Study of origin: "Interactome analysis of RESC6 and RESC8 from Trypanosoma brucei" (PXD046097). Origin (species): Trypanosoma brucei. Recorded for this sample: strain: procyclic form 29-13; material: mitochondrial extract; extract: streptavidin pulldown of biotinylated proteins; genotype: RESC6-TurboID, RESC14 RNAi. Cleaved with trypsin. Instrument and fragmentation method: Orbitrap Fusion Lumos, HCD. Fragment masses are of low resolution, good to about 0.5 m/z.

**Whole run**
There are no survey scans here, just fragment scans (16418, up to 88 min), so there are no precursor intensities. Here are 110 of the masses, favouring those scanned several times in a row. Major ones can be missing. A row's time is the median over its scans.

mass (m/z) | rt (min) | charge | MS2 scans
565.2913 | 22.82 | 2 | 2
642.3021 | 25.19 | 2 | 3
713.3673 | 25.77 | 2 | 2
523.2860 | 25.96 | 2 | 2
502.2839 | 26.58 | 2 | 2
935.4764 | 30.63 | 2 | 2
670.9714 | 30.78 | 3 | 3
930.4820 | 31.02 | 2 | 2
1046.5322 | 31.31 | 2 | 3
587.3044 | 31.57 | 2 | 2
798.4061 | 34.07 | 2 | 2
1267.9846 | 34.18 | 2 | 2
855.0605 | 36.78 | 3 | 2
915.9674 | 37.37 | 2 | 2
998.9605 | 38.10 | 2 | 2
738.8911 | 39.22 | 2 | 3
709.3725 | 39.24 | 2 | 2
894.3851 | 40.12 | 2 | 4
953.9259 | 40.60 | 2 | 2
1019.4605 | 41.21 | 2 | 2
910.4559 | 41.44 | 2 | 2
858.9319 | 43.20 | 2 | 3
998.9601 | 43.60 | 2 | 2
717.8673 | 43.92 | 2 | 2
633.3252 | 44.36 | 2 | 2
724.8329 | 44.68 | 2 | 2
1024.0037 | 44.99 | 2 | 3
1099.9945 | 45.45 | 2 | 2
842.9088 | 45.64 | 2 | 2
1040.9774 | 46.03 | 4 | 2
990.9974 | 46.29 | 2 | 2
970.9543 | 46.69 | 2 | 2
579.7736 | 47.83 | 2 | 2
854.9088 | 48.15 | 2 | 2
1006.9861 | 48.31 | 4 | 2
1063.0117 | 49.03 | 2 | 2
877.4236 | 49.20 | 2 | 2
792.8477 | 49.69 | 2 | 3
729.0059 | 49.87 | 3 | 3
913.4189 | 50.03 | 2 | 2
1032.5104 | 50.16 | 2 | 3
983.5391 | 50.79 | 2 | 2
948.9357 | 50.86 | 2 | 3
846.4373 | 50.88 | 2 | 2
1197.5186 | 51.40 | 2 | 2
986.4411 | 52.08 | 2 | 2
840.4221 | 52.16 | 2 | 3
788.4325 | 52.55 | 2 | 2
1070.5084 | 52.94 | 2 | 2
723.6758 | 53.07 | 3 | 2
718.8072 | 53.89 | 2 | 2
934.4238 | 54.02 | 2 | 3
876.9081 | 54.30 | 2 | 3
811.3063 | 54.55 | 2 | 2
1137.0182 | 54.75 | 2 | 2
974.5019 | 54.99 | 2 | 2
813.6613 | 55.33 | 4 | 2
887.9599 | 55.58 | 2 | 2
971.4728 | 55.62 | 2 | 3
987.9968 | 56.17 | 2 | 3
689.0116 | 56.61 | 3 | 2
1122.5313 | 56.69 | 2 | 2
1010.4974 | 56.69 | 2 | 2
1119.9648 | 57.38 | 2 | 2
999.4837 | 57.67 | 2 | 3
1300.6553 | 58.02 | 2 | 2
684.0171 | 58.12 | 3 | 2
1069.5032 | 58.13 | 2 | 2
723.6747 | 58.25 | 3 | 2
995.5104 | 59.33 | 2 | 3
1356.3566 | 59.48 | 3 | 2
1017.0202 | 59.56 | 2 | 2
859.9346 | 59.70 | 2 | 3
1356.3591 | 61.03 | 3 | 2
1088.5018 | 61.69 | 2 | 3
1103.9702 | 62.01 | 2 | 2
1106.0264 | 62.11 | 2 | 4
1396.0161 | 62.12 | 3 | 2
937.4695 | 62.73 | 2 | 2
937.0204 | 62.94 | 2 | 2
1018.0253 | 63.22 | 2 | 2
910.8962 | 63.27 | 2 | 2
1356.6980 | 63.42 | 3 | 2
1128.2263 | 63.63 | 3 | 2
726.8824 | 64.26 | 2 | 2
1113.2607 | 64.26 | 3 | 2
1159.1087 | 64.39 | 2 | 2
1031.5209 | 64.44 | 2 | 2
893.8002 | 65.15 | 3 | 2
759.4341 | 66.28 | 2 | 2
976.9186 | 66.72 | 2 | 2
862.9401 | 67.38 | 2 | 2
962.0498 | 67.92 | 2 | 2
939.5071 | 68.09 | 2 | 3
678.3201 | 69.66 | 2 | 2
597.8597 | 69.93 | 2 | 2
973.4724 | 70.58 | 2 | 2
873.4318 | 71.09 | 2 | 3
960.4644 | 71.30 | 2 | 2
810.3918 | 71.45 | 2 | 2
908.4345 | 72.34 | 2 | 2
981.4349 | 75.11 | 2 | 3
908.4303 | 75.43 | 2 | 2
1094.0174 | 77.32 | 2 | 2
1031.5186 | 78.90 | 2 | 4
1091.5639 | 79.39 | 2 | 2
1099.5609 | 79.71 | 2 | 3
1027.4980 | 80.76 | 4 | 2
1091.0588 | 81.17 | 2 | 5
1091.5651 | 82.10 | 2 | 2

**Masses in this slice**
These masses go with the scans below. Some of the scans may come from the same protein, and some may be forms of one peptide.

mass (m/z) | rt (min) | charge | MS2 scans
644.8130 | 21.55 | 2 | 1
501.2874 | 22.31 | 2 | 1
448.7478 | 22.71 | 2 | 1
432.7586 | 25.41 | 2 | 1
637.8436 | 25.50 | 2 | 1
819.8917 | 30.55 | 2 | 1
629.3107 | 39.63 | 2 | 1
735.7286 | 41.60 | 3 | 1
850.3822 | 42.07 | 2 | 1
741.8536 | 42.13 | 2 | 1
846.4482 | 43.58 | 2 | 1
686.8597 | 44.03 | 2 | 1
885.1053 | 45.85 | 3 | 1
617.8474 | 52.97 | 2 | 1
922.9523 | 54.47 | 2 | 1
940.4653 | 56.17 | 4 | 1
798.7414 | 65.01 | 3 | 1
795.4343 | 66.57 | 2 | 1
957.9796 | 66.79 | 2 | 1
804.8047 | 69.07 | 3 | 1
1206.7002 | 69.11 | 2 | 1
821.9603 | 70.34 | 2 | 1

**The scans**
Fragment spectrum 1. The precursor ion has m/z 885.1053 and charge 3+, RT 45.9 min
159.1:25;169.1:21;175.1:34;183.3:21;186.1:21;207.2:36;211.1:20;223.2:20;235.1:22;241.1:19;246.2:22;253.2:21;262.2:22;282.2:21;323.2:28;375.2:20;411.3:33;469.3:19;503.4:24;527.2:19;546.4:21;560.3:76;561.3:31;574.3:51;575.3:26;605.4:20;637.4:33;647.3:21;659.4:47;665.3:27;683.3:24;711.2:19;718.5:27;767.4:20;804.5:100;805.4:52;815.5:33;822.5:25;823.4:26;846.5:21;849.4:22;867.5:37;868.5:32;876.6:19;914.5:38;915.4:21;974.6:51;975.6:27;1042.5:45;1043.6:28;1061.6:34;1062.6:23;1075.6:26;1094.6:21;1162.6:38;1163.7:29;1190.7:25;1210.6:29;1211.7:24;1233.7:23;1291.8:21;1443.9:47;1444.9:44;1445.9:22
Proposed sequence: DHSAYPSGVQPAPLATSGLPTQSSER, almost certain
Peaks accounted for: 175.1 y1, 235.1 b2-H2O, 253.2 b2, 411.3 b4, 574.3 b5, 575.3 b5 iso1, 711.2 b14++, 804.5 y7, 805.4 y7 iso1, 815.5 b8, 914.5 b9, 915.4 b9 iso1, 974.6 y9, 975.6 y9 iso1, 1042.5 b10, 1061.6 y10, 1062.6 y10 iso1, 1162.6 y11, 1163.7 y11 iso1, 1210.6 b12, 1211.7 b12 iso1, 1233.7 y12, 1443.9 y14, 1444.9 y14 iso1

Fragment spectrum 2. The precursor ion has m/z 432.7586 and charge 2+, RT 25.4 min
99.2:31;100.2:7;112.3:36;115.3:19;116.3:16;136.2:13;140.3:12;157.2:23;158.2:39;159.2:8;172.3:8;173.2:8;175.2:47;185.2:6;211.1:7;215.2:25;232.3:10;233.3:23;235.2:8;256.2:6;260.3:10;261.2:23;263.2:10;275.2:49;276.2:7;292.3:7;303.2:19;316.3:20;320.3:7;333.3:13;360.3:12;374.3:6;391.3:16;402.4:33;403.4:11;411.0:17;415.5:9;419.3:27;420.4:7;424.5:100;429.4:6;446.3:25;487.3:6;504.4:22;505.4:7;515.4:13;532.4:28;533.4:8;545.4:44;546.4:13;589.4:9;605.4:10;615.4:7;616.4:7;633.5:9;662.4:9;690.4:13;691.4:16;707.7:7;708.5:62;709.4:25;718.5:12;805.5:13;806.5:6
Proposed sequence: RYVTAVR, almost certain
Peaks accounted for: 136.2 imm(Y), 157.2 y1-H2O, 158.2 y1-NH3, 175.2 y1, 256.2 y2-H2O, 292.3 a2, 303.2 b2-NH3, 320.3 b2, 391.3 a3, 402.4 b3-NH3, 403.4 b3-NH3 iso1, 419.3 b3, 420.4 b3 iso1, 429.4 y4-NH3, 446.3 y4, 545.4 y5, 546.4 y5 iso1, 662.4 a6, 690.4 b6, 691.4 y6-NH3, 708.5 y6, 709.4 y6 iso1

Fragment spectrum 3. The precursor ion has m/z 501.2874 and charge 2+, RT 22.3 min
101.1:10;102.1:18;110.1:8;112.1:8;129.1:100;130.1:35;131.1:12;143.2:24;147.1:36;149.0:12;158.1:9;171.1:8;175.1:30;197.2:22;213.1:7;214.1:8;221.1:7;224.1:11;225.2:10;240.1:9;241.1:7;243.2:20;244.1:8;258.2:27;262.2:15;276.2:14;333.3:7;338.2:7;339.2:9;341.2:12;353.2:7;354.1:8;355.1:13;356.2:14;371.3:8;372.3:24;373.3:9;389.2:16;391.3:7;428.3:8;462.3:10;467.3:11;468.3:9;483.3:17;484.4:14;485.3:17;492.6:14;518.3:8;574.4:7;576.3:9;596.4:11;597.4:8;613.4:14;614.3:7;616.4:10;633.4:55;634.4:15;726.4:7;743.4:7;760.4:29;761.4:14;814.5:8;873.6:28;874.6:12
Proposed sequence: KLNQELEK, almost certain
Peaks accounted for: 101.1 a1, 129.1 y1-H2O, 147.1 y1, 214.1 a2, 224.1 b2-H2O, 258.2 y2-H2O, 276.2 y2, 338.2 b3-H2O, 339.2 b3-NH3, 356.2 b3, 371.3 y3-H2O, 372.3 y3-NH3, 389.2 y3, 428.3 b7++ or y7-H2O++, 467.3 b4-NH3, 518.3 y4, 596.4 b5-NH3, 613.4 b5, 614.3 b5 iso1, 726.4 b6, 743.4 y6-NH3, 760.4 y6, 761.4 y6 iso1, 873.6 y7, 874.6 y7 iso1

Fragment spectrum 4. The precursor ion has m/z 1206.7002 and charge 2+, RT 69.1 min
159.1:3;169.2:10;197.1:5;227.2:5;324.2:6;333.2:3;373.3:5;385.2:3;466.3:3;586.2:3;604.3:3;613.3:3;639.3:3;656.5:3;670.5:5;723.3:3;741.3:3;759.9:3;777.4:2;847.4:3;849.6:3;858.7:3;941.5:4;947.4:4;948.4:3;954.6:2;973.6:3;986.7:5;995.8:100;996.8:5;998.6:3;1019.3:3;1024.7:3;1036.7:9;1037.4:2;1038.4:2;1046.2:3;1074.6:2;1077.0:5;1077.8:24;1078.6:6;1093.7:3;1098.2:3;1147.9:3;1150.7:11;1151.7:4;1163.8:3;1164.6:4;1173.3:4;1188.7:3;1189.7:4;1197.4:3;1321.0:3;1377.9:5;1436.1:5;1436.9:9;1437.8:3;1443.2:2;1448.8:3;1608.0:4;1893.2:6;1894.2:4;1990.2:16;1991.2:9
Proposed sequence: ILPVPPSTTEGAVNPAVLAIVPTR, almost certain
Peaks accounted for: 227.2 b2, 324.2 b3, 373.3 y3, 656.5 y6, 995.8 y20++, 1036.7 y10, 1074.6 b11-H2O, 1093.7 y22++, 1150.7 y11, 1151.7 y11 iso1, 1163.8 b12, 1321.0 y13, 1377.9 y14, 1608.0 y16, 1893.2 y19, 1894.2 y19 iso1, 1990.2 y20, 1991.2 y20 iso1

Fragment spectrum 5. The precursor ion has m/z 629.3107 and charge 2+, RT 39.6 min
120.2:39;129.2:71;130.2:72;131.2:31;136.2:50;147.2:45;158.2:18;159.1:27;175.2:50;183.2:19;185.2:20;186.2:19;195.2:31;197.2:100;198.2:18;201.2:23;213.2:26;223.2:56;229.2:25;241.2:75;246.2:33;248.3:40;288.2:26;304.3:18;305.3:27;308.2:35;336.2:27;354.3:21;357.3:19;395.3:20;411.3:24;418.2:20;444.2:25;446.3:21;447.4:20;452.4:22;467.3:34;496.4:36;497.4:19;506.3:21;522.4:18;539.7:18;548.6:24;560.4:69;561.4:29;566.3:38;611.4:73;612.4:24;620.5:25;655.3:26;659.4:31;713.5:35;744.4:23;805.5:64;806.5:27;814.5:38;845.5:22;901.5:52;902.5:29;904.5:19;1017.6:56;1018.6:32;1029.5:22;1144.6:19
Proposed sequence: LDQSTFVYER, almost certain
Peaks accounted for: 120.2 imm(F), 136.2 imm(Y), 158.2 y1-NH3, 175.2 y1, 201.2 a2, 229.2 b2, 304.3 y2, 357.3 b3, 444.2 b4, 467.3 y3, 566.3 y4, 620.5 parent-H2O++, 713.5 y5, 814.5 y6, 901.5 y7, 902.5 y7 iso1, 1029.5 y8, 1144.6 y9

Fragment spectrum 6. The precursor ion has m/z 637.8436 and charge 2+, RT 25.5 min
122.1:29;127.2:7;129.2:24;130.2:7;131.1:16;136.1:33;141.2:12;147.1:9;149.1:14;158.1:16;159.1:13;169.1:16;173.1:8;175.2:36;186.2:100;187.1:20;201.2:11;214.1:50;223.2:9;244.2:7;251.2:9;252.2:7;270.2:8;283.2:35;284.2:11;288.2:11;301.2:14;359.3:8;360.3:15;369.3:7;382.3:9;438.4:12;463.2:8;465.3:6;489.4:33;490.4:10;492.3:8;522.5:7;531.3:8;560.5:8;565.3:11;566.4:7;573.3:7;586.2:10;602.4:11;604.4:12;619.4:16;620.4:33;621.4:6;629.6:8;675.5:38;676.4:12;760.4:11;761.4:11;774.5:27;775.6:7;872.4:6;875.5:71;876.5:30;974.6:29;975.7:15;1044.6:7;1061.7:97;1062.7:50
Proposed sequence: NVSVTVADEGKR, almost certain
Peaks accounted for: 158.1 y1-NH3, 175.2 y1, 186.2 a2, 214.1 b2, 283.2 b3-H2O, 301.2 b3, 360.3 y3, 382.3 b4-H2O, 438.4 y8++, 489.4 y4, 490.4 y4 iso1, 522.5 y10-H2O++, 531.3 y10++, 604.4 y5, 675.5 y6, 676.4 y6 iso1, 774.5 y7, 775.6 y7 iso1, 875.5 y8, 876.5 y8 iso1, 974.6 y9, 975.7 y9 iso1, 1044.6 y10-NH3, 1061.7 y10, 1062.7 y10 iso1

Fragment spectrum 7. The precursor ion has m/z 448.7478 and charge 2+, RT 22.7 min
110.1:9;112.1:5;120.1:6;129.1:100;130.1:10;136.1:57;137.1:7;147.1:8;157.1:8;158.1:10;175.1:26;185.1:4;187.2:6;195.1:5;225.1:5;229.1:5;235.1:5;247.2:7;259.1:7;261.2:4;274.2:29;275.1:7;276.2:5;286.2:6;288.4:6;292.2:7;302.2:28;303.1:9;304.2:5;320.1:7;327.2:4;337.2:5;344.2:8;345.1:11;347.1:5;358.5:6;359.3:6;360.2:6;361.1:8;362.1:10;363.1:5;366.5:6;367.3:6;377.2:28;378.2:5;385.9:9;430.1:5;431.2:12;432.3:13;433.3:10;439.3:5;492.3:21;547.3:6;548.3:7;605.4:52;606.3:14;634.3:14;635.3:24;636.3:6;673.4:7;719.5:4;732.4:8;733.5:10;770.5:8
Proposed sequence: YKIDTTR, almost certain
Peaks accounted for: 157.1 y1-H2O, 158.1 y1-NH3, 175.1 y1, 259.1 y2-NH3, 274.2 b2-H2O, 276.2 y2, 292.2 b2, 359.3 y3-H2O, 360.2 y3-NH3, 367.3 y6++, 377.2 y3, 378.2 y3 iso1, 492.3 y4, 605.4 y5, 606.3 y5 iso1, 733.5 y6

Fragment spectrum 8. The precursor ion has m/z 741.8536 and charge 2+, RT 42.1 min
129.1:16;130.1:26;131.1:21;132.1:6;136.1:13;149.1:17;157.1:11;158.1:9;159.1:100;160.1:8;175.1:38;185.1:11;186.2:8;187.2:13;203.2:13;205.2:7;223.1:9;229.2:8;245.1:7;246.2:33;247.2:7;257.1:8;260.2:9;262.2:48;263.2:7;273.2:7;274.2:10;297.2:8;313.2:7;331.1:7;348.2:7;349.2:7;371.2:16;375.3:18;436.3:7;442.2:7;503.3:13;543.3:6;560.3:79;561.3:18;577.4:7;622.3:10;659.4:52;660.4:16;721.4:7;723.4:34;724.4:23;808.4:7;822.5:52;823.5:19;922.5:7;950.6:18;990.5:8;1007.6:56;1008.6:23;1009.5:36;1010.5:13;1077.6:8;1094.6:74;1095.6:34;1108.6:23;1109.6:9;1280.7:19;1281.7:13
Proposed sequence: FNIVSNSVTC[Carbamidomethyl]EGR, almost certain
Peaks accounted for: 157.1 y1-H2O, 175.1 y1, 245.1 b2-NH3, 262.2 b2, 375.3 b3, 503.3 y4-H2O, 543.3 b5-H2O, 561.3 b5, 622.3 y5, 659.4 y12-H2O++, 721.4 y6, 808.4 y7, 922.5 y8, 1009.5 y9, 1010.5 y9 iso1, 1108.6 y10, 1109.6 y10 iso1

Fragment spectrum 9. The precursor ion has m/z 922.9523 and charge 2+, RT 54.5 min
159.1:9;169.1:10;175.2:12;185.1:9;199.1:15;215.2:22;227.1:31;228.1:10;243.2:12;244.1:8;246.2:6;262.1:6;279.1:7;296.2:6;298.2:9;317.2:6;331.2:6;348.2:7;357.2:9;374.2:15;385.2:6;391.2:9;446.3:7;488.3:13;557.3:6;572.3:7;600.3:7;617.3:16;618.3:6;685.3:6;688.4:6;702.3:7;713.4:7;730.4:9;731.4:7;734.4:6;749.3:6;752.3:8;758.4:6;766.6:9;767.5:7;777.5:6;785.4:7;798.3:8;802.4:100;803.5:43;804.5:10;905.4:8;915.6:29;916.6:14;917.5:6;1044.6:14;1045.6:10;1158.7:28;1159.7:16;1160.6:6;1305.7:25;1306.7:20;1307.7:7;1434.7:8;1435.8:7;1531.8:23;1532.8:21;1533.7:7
Proposed sequence: EIAPEFNELPMQEAAR, almost certain
Peaks accounted for: 175.2 y1, 215.2 a2, 243.2 b2, 246.2 y2, 296.2 b3-H2O, 317.2 y3, 446.3 y4, 557.3 y5-NH3, 688.4 y6-NH3, 766.6 y13++, 785.4 y7-NH3, 802.4 y7, 803.5 y7 iso1, 915.6 y8, 916.6 y8 iso1, 1044.6 y9, 1045.6 y9 iso1, 1158.7 y10, 1159.7 y10 iso1, 1305.7 y11, 1306.7 y11 iso1, 1434.7 y12, 1435.8 y12 iso1, 1531.8 y13, 1532.8 y13 iso1

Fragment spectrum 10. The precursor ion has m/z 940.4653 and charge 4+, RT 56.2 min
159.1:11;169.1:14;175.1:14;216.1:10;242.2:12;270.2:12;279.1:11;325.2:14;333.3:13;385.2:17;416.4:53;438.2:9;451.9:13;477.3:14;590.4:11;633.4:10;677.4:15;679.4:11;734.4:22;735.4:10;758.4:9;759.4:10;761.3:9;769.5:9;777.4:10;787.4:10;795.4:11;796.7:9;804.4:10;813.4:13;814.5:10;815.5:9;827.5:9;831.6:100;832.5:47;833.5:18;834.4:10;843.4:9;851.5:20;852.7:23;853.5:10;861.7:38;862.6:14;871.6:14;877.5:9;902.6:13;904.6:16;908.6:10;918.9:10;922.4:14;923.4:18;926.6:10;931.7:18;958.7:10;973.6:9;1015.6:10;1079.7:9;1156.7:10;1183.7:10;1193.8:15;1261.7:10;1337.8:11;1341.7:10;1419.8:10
Proposed sequence: SKPLASTSVVADFGLQEIC[Carbamidomethyl]EAHNESDAAPGSLSSGAR, highly likely
Peaks accounted for: 175.1 y1, 216.1 b2, 416.4 y9++, 451.9 y10++, 477.3 y5, 590.4 y6, 677.4 y7, 734.4 y8, 735.4 y8 iso1, 831.6 y9, 832.5 y9 iso1, 871.6 b9, 902.6 y10, 922.4 b18++, 958.7 y19++, 973.6 y11, 1079.7 y21++, 1156.7 b12

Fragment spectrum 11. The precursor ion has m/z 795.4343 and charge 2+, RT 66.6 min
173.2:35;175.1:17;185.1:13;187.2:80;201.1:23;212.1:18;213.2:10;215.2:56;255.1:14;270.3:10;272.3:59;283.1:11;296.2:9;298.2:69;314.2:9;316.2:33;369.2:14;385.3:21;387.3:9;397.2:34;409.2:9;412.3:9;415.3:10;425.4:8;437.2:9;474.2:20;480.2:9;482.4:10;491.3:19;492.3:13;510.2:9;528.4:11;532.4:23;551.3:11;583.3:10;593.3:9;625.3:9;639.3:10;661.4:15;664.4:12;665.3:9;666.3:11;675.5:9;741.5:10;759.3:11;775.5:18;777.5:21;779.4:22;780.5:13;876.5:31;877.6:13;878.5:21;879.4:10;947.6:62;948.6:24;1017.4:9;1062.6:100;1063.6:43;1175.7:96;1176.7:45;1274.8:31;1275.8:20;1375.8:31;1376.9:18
Proposed sequence: TLTVLDATNEFLPR, almost certain
Peaks accounted for: 175.1 y1, 187.2 a2, 215.2 b2, 272.3 y2, 298.2 b3-H2O, 316.2 b3, 385.3 y3, 387.3 a4, 397.2 b4-H2O, 415.3 b4, 474.2 y8++, 528.4 b5, 532.4 y4, 661.4 y5, 775.5 y6, 876.5 y7, 877.6 y7 iso1, 947.6 y8, 948.6 y8 iso1, 1062.6 y9, 1063.6 y9 iso1, 1175.7 y10, 1176.7 y10 iso1, 1274.8 y11, 1275.8 y11 iso1, 1375.8 y12, 1376.9 y12 iso1

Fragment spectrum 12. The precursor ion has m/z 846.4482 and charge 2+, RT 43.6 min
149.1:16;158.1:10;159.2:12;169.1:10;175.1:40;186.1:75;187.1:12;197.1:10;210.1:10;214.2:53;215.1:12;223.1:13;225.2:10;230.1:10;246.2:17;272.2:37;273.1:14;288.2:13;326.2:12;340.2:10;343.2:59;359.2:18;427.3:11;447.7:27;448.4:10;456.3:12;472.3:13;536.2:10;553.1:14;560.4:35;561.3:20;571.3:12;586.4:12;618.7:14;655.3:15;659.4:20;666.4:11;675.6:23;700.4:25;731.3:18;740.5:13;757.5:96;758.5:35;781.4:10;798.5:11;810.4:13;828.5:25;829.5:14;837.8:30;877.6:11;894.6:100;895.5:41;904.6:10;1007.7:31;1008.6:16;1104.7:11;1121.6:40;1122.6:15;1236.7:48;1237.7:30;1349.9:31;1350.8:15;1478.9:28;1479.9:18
Proposed sequence: NVELDNLHGNNIALR, almost certain
Peaks accounted for: 158.1 y1-NH3, 175.1 y1, 186.1 a2, 197.1 b2-NH3, 214.2 b2, 288.2 y2, 326.2 b3-NH3, 343.2 b3, 359.2 y3, 447.7 y8++, 456.3 b4, 472.3 y4, 571.3 b5, 586.4 y5, 675.6 y12++, 700.4 y6, 757.5 y7, 758.5 y7 iso1, 781.4 b7-NH3, 798.5 b7, 877.6 y8-NH3, 894.6 y8, 895.5 y8 iso1, 1007.7 y9, 1008.6 y9 iso1, 1104.7 y10-NH3, 1121.6 y10, 1122.6 y10 iso1, 1236.7 y11, 1237.7 y11 iso1, 1349.9 y12, 1350.8 y12 iso1, 1478.9 y13, 1479.9 y13 iso1

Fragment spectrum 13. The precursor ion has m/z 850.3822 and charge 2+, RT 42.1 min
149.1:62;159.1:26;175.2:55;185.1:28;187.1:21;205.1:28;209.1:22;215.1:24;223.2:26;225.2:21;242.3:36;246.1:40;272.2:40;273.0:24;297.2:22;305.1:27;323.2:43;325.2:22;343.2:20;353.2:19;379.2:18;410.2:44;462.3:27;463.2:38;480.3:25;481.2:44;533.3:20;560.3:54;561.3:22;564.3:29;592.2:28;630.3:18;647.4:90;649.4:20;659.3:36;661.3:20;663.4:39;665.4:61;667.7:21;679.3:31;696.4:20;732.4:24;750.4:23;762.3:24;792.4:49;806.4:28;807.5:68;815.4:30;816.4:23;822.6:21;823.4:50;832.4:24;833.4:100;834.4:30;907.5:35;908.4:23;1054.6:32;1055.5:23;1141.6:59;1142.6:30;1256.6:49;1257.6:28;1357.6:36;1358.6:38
Proposed sequence: AGLTTDSFDESC[Carbamidomethyl]AVAR, almost certain
Peaks accounted for: 175.2 y1, 225.2 b3-NH3, 242.3 b3, 246.1 y2, 325.2 b4-H2O, 343.2 b4, 663.4 y6, 679.3 y12++, 792.4 y7, 907.5 y8, 1054.6 y9, 1055.5 y9 iso1, 1141.6 y10, 1142.6 y10 iso1, 1256.6 y11, 1257.6 y11 iso1, 1357.6 y12, 1358.6 y12 iso1

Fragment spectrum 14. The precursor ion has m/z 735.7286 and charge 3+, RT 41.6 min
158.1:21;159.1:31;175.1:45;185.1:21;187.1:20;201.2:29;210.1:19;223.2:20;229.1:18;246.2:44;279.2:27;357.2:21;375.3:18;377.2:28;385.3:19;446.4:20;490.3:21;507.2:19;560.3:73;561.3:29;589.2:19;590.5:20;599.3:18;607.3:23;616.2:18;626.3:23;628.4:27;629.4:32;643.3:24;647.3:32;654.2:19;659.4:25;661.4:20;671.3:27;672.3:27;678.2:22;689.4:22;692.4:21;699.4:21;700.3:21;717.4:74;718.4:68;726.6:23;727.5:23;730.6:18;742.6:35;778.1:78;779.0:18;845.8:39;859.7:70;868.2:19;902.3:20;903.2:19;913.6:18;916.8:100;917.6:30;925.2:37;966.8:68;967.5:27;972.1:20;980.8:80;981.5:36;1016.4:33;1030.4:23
Proposed sequence: SRGTILVGEGLRDEAYNQVK, almost certain
Peaks accounted for: 229.1 y2-NH3, 246.2 y2, 357.2 y3-NH3, 628.4 b6, 647.3 y11++, 678.2 b13++, 727.5 b7, 742.6 b14++, 778.1 b15++, 845.8 y15++, 859.7 b16++, 913.6 b9, 916.8 b17++, 966.8 y8, 980.8 b18++, 981.5 y18++, 1030.4 b19++

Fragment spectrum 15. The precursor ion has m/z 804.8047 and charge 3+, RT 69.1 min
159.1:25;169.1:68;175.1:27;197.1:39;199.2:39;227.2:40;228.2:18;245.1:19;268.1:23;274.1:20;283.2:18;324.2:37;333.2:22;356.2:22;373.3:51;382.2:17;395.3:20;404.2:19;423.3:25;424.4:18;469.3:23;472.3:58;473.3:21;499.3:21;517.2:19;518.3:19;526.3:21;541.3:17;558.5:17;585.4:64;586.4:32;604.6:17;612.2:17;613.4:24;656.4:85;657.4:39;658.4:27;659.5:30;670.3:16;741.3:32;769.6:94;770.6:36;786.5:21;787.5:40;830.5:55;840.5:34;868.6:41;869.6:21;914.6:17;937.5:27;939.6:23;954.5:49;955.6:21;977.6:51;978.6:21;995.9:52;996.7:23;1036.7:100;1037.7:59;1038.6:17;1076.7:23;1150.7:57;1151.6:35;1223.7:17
Same neutral mass as scan 4, at another charge and at about the same time. The peaks in common include scan 4's b2, b3, y3, y6, y10, y11 and y20++.
Proposed sequence: ILPVPPSTTEGAVNPAVLAIVPTR, almost certain
Peaks accounted for: 175.1 y1, 199.2 a2, 227.2 b2, 324.2 b3, 356.2 y3-NH3, 373.3 y3, 423.3 b4, 472.3 y4, 473.3 y4 iso1, 585.4 y5, 586.4 y5 iso1, 656.4 y6, 657.4 y6 iso1, 769.6 y7, 770.6 y7 iso1, 787.5 b8-H2O, 868.6 y8, 869.6 y8 iso1, 914.6 b19++, 939.6 y9, 995.9 y20++, 1036.7 y10, 1037.7 y10 iso1, 1150.7 y11, 1151.6 y11 iso1

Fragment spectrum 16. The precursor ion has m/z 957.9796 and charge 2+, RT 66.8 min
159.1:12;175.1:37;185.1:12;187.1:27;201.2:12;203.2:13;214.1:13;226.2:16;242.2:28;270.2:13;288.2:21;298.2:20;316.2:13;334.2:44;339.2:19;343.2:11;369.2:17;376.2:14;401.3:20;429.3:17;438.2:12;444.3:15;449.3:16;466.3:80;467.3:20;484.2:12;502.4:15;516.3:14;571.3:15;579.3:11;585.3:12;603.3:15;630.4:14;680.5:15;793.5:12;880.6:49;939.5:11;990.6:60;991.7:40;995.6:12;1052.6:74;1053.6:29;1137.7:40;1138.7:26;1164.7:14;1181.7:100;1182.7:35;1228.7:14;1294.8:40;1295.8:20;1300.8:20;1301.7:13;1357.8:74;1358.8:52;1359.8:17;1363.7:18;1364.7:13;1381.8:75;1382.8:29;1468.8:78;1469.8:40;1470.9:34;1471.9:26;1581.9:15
Proposed sequence: EGFLSSIEGDSYQTLIR, almost certain
Peaks accounted for: 159.1 a2, 175.1 y1, 187.1 b2, 270.2 y2-H2O, 288.2 y2, 316.2 b3-H2O, 334.2 b3, 401.3 y3, 429.3 b4-H2O, 502.4 y4, 516.3 b5-H2O, 603.3 b6-H2O, 630.4 y5, 793.5 y6, 880.6 y7, 995.6 y8, 1052.6 y9, 1053.6 y9 iso1, 1164.7 y10-NH3, 1181.7 y10, 1182.7 y10 iso1, 1294.8 y11, 1295.8 y11 iso1, 1363.7 y12-H2O, 1381.8 y12, 1382.8 y12 iso1, 1468.8 y13, 1469.8 y13 iso1, 1581.9 y14

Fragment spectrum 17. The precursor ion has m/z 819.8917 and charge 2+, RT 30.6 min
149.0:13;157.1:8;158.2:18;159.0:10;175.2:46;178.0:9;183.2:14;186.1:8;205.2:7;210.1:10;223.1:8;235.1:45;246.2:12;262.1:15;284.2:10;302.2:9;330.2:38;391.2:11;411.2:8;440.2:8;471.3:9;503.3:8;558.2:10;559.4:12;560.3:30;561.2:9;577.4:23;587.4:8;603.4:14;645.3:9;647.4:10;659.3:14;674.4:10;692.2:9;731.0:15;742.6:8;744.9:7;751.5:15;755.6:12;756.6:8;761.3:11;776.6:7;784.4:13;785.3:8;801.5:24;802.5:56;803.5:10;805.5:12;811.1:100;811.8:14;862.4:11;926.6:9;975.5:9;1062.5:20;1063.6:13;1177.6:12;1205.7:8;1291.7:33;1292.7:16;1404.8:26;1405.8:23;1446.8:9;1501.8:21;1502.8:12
Proposed sequence: HPLNDSLTNEEVDR, almost certain
Peaks accounted for: 157.1 y1-H2O, 158.2 y1-NH3, 175.2 y1, 235.1 b2, 330.2 b3-H2O, 559.4 b5-H2O, 560.3 b5-NH3, 561.2 b5-NH3 iso1, 577.4 b5, 647.4 y5 or b6-NH3, 742.6 y13-H2O++, 751.5 y13++, 761.3 y6, 811.1 parent-H2O++, 862.4 y7, 975.5 y8 or b9-NH3, 1062.5 y9, 1063.6 y9 iso1, 1177.6 y10, 1291.7 y11, 1292.7 y11 iso1, 1404.8 y12, 1405.8 y12 iso1, 1446.8 b13-H2O, 1501.8 y13, 1502.8 y13 iso1

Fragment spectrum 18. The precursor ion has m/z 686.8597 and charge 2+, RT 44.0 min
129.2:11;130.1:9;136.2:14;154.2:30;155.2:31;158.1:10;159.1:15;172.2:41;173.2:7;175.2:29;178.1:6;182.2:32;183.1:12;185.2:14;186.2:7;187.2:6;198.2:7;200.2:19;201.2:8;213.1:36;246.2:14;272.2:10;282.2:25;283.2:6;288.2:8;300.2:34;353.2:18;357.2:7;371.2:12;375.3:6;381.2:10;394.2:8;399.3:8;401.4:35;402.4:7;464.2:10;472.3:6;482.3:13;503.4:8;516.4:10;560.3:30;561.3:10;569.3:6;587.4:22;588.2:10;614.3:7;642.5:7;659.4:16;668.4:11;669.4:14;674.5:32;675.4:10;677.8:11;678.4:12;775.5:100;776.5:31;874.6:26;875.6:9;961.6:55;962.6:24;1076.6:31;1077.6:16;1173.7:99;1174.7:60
Proposed sequence: QAPDSVTSADLLR, almost certain
Peaks accounted for: 158.1 y1-NH3, 172.2 a2, 175.2 y1, 182.2 b2-H2O, 200.2 b2, 288.2 y2, 394.2 b4-H2O, 401.4 y3, 402.4 y3 iso1, 472.3 y9-H2O++, 482.3 b5-NH3, 516.4 y4, 569.3 y5-H2O, 587.4 y5, 588.2 y5 iso1, 674.5 y6, 675.4 y6 iso1, 677.8 parent-H2O++, 775.5 y7, 776.5 y7 iso1, 874.6 y8, 875.6 y8 iso1, 961.6 y9, 962.6 y9 iso1, 1076.6 y10, 1077.6 y10 iso1, 1173.7 y11, 1174.7 y11 iso1

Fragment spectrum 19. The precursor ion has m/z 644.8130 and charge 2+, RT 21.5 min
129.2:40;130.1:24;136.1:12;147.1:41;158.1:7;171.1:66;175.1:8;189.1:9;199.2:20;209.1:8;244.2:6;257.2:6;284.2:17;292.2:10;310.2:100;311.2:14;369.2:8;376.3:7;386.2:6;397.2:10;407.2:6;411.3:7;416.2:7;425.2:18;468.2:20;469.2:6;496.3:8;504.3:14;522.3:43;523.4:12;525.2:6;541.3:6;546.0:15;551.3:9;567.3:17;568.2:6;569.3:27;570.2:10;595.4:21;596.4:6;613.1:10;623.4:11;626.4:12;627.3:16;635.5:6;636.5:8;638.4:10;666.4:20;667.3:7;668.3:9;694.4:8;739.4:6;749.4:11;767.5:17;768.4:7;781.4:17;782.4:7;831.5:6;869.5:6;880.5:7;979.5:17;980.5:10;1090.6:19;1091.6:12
Proposed sequence: no reliable match

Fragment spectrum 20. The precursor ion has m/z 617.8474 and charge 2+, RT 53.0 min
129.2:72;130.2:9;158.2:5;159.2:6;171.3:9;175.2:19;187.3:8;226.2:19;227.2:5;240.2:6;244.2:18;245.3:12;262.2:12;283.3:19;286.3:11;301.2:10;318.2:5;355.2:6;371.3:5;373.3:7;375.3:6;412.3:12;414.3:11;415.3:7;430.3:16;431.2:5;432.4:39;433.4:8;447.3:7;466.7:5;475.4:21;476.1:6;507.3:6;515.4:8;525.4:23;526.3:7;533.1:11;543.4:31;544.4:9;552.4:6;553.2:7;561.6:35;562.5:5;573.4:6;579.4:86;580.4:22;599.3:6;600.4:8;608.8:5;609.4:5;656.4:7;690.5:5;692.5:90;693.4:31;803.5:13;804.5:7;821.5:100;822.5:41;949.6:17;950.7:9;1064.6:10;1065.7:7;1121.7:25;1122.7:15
Proposed sequence: RFKELEGISR, highly likely
Peaks accounted for: 129.2 a1, 158.2 y1-NH3, 175.2 y1, 244.2 y2-H2O, 262.2 y2, 286.3 b2-H2O, 375.3 y3, 414.3 b3-H2O or y4-H2O, 432.4 y4 or b3, 543.4 b4-H2O, 561.6 y5 or b4, 803.5 y7 or b6

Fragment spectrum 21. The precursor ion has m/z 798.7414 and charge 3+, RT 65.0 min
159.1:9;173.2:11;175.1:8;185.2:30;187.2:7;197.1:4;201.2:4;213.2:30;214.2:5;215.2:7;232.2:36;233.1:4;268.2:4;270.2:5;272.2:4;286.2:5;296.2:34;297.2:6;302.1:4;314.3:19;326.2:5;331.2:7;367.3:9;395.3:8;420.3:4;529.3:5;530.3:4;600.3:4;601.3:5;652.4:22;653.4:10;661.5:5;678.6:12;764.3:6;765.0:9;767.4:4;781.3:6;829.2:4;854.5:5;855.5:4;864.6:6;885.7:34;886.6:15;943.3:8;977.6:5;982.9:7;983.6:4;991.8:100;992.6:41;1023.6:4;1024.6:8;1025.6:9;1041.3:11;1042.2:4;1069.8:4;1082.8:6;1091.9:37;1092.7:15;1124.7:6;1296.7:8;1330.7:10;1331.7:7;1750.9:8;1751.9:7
Proposed sequence: VLTVPDLEGDRFTALDFSADGR, almost certain
Peaks accounted for: 175.1 y1, 185.2 a2, 213.2 b2, 215.2 y2-NH3, 232.2 y2, 286.2 a3, 296.2 b3-H2O, 314.3 b3, 395.3 b4-H2O, 600.3 y11++, 652.4 y6, 653.4 y6 iso1, 661.5 y18+++, 678.6 y12++, 764.3 y14++, 767.4 y7, 829.2 y15++, 885.7 y16++, 943.3 y17++, 991.8 y18++, 1024.6 b19++, 1041.3 y19++, 1091.9 y20++

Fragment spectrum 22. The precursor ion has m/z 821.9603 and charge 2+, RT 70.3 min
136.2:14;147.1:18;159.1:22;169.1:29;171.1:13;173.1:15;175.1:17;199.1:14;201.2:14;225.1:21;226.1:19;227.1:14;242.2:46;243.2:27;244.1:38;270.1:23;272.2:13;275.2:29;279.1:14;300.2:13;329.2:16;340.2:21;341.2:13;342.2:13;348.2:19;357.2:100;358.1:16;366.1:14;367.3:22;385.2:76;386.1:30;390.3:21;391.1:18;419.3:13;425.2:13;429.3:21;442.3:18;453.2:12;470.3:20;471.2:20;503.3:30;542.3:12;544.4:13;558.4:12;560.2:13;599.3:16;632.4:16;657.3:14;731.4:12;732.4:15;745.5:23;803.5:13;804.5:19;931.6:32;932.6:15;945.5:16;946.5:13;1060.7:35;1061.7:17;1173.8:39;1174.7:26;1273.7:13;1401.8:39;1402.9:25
Proposed sequence: LQDILEWLELDKK, almost certain
Peaks accounted for: 147.1 y1, 159.1 imm(W), 225.1 b2-NH3, 242.2 b2, 275.2 y2, 329.2 a3, 340.2 b3-NH3, 357.2 b3, 358.1 b3 iso1, 390.3 y3, 442.3 a4, 453.2 b4-NH3, 470.3 b4, 503.3 y4, 632.4 y5, 745.5 y6, 931.6 y7, 932.6 y7 iso1, 1060.7 y8, 1061.7 y8 iso1, 1173.8 y9, 1174.7 y9 iso1, 1401.8 y11, 1402.9 y11 iso1

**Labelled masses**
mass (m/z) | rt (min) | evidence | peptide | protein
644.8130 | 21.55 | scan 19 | not assigned | -
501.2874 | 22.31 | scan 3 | KLNQELEK | 30M24.175
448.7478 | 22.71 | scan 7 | YKIDTTR | Tb05.28F8.480
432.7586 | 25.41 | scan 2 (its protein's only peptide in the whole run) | RYVTAVR | ATP-dependent RNA helicase, putative (Q385X9) (rests on one peptide)
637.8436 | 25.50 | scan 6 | NVSVTVADEGKR | 30M24.175
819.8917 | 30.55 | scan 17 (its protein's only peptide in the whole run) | HPLNDSLTNEEVDR | Complex 1 LYR protein domain-containing protein (Q386F8) (rests on one peptide)
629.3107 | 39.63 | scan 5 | LDQSTFVYER | 30M24.175
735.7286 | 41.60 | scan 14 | SRGTILVGEGLRDEAYNQVK | Tb05.28F8.480
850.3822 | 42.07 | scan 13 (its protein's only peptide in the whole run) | AGLTTDSFDESC[Carbamidomethyl]AVAR | Uncharacterized protein (Q38CJ5) (rests on one peptide)
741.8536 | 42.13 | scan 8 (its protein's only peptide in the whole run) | FNIVSNSVTC[Carbamidomethyl]EGR | Tb05.27M3.570 (rests on one peptide)
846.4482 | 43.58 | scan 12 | NVELDNLHGNNIALR | 30M24.175
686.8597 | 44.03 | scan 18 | QAPDSVTSADLLR | Tb05.28F8.480
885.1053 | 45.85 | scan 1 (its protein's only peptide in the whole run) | DHSAYPSGVQPAPLATSGLPTQSSER | MPSS1 (rests on one peptide)
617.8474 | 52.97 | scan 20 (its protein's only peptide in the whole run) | RFKELEGISR | Uncharacterized protein (Q38D72) (rests on one peptide)
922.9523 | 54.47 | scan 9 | EIAPEFNELPMQEAAR | Tb05.28F8.480
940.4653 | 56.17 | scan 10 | SKPLASTSVVADFGLQEIC[Carbamidomethyl]EAHNESDAAPGSLSSGAR | 30M24.175
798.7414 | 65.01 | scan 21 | VLTVPDLEGDRFTALDFSADGR | 30M24.175
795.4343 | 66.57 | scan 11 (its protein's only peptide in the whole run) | TLTVLDATNEFLPR | Kinesin-like protein, putative (Q383K3) (rests on one peptide)
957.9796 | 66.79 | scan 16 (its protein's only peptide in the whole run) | EGFLSSIEGDSYQTLIR | Uncharacterized protein (Q586Y6) (rests on one peptide)
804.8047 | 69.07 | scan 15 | ILPVPPSTTEGAVNPAVLAIVPTR | 30M24.175
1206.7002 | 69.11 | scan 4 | ILPVPPSTTEGAVNPAVLAIVPTR | 30M24.175
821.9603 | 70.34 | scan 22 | LQDILEWLELDKK | Tb07.27M11.120

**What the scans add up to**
- Scans 3, 4, 5, 6, 10, 12, 15 and 21: 7 peptides of Uncharacterized protein (30M24.175, Q586S4). These scans cover residues 101-122, 143-179, 271-294, 903-912, 1065-1072, 1106-1120 and 1257-1268 of its 1340 residues.
- Scans 7, 9, 14 and 18: 4 peptides of Rhodanese domain-containing protein (Tb05.28F8.480, Q57W37). These scans cover residues 97-109 and 384-426 of its 504 residues.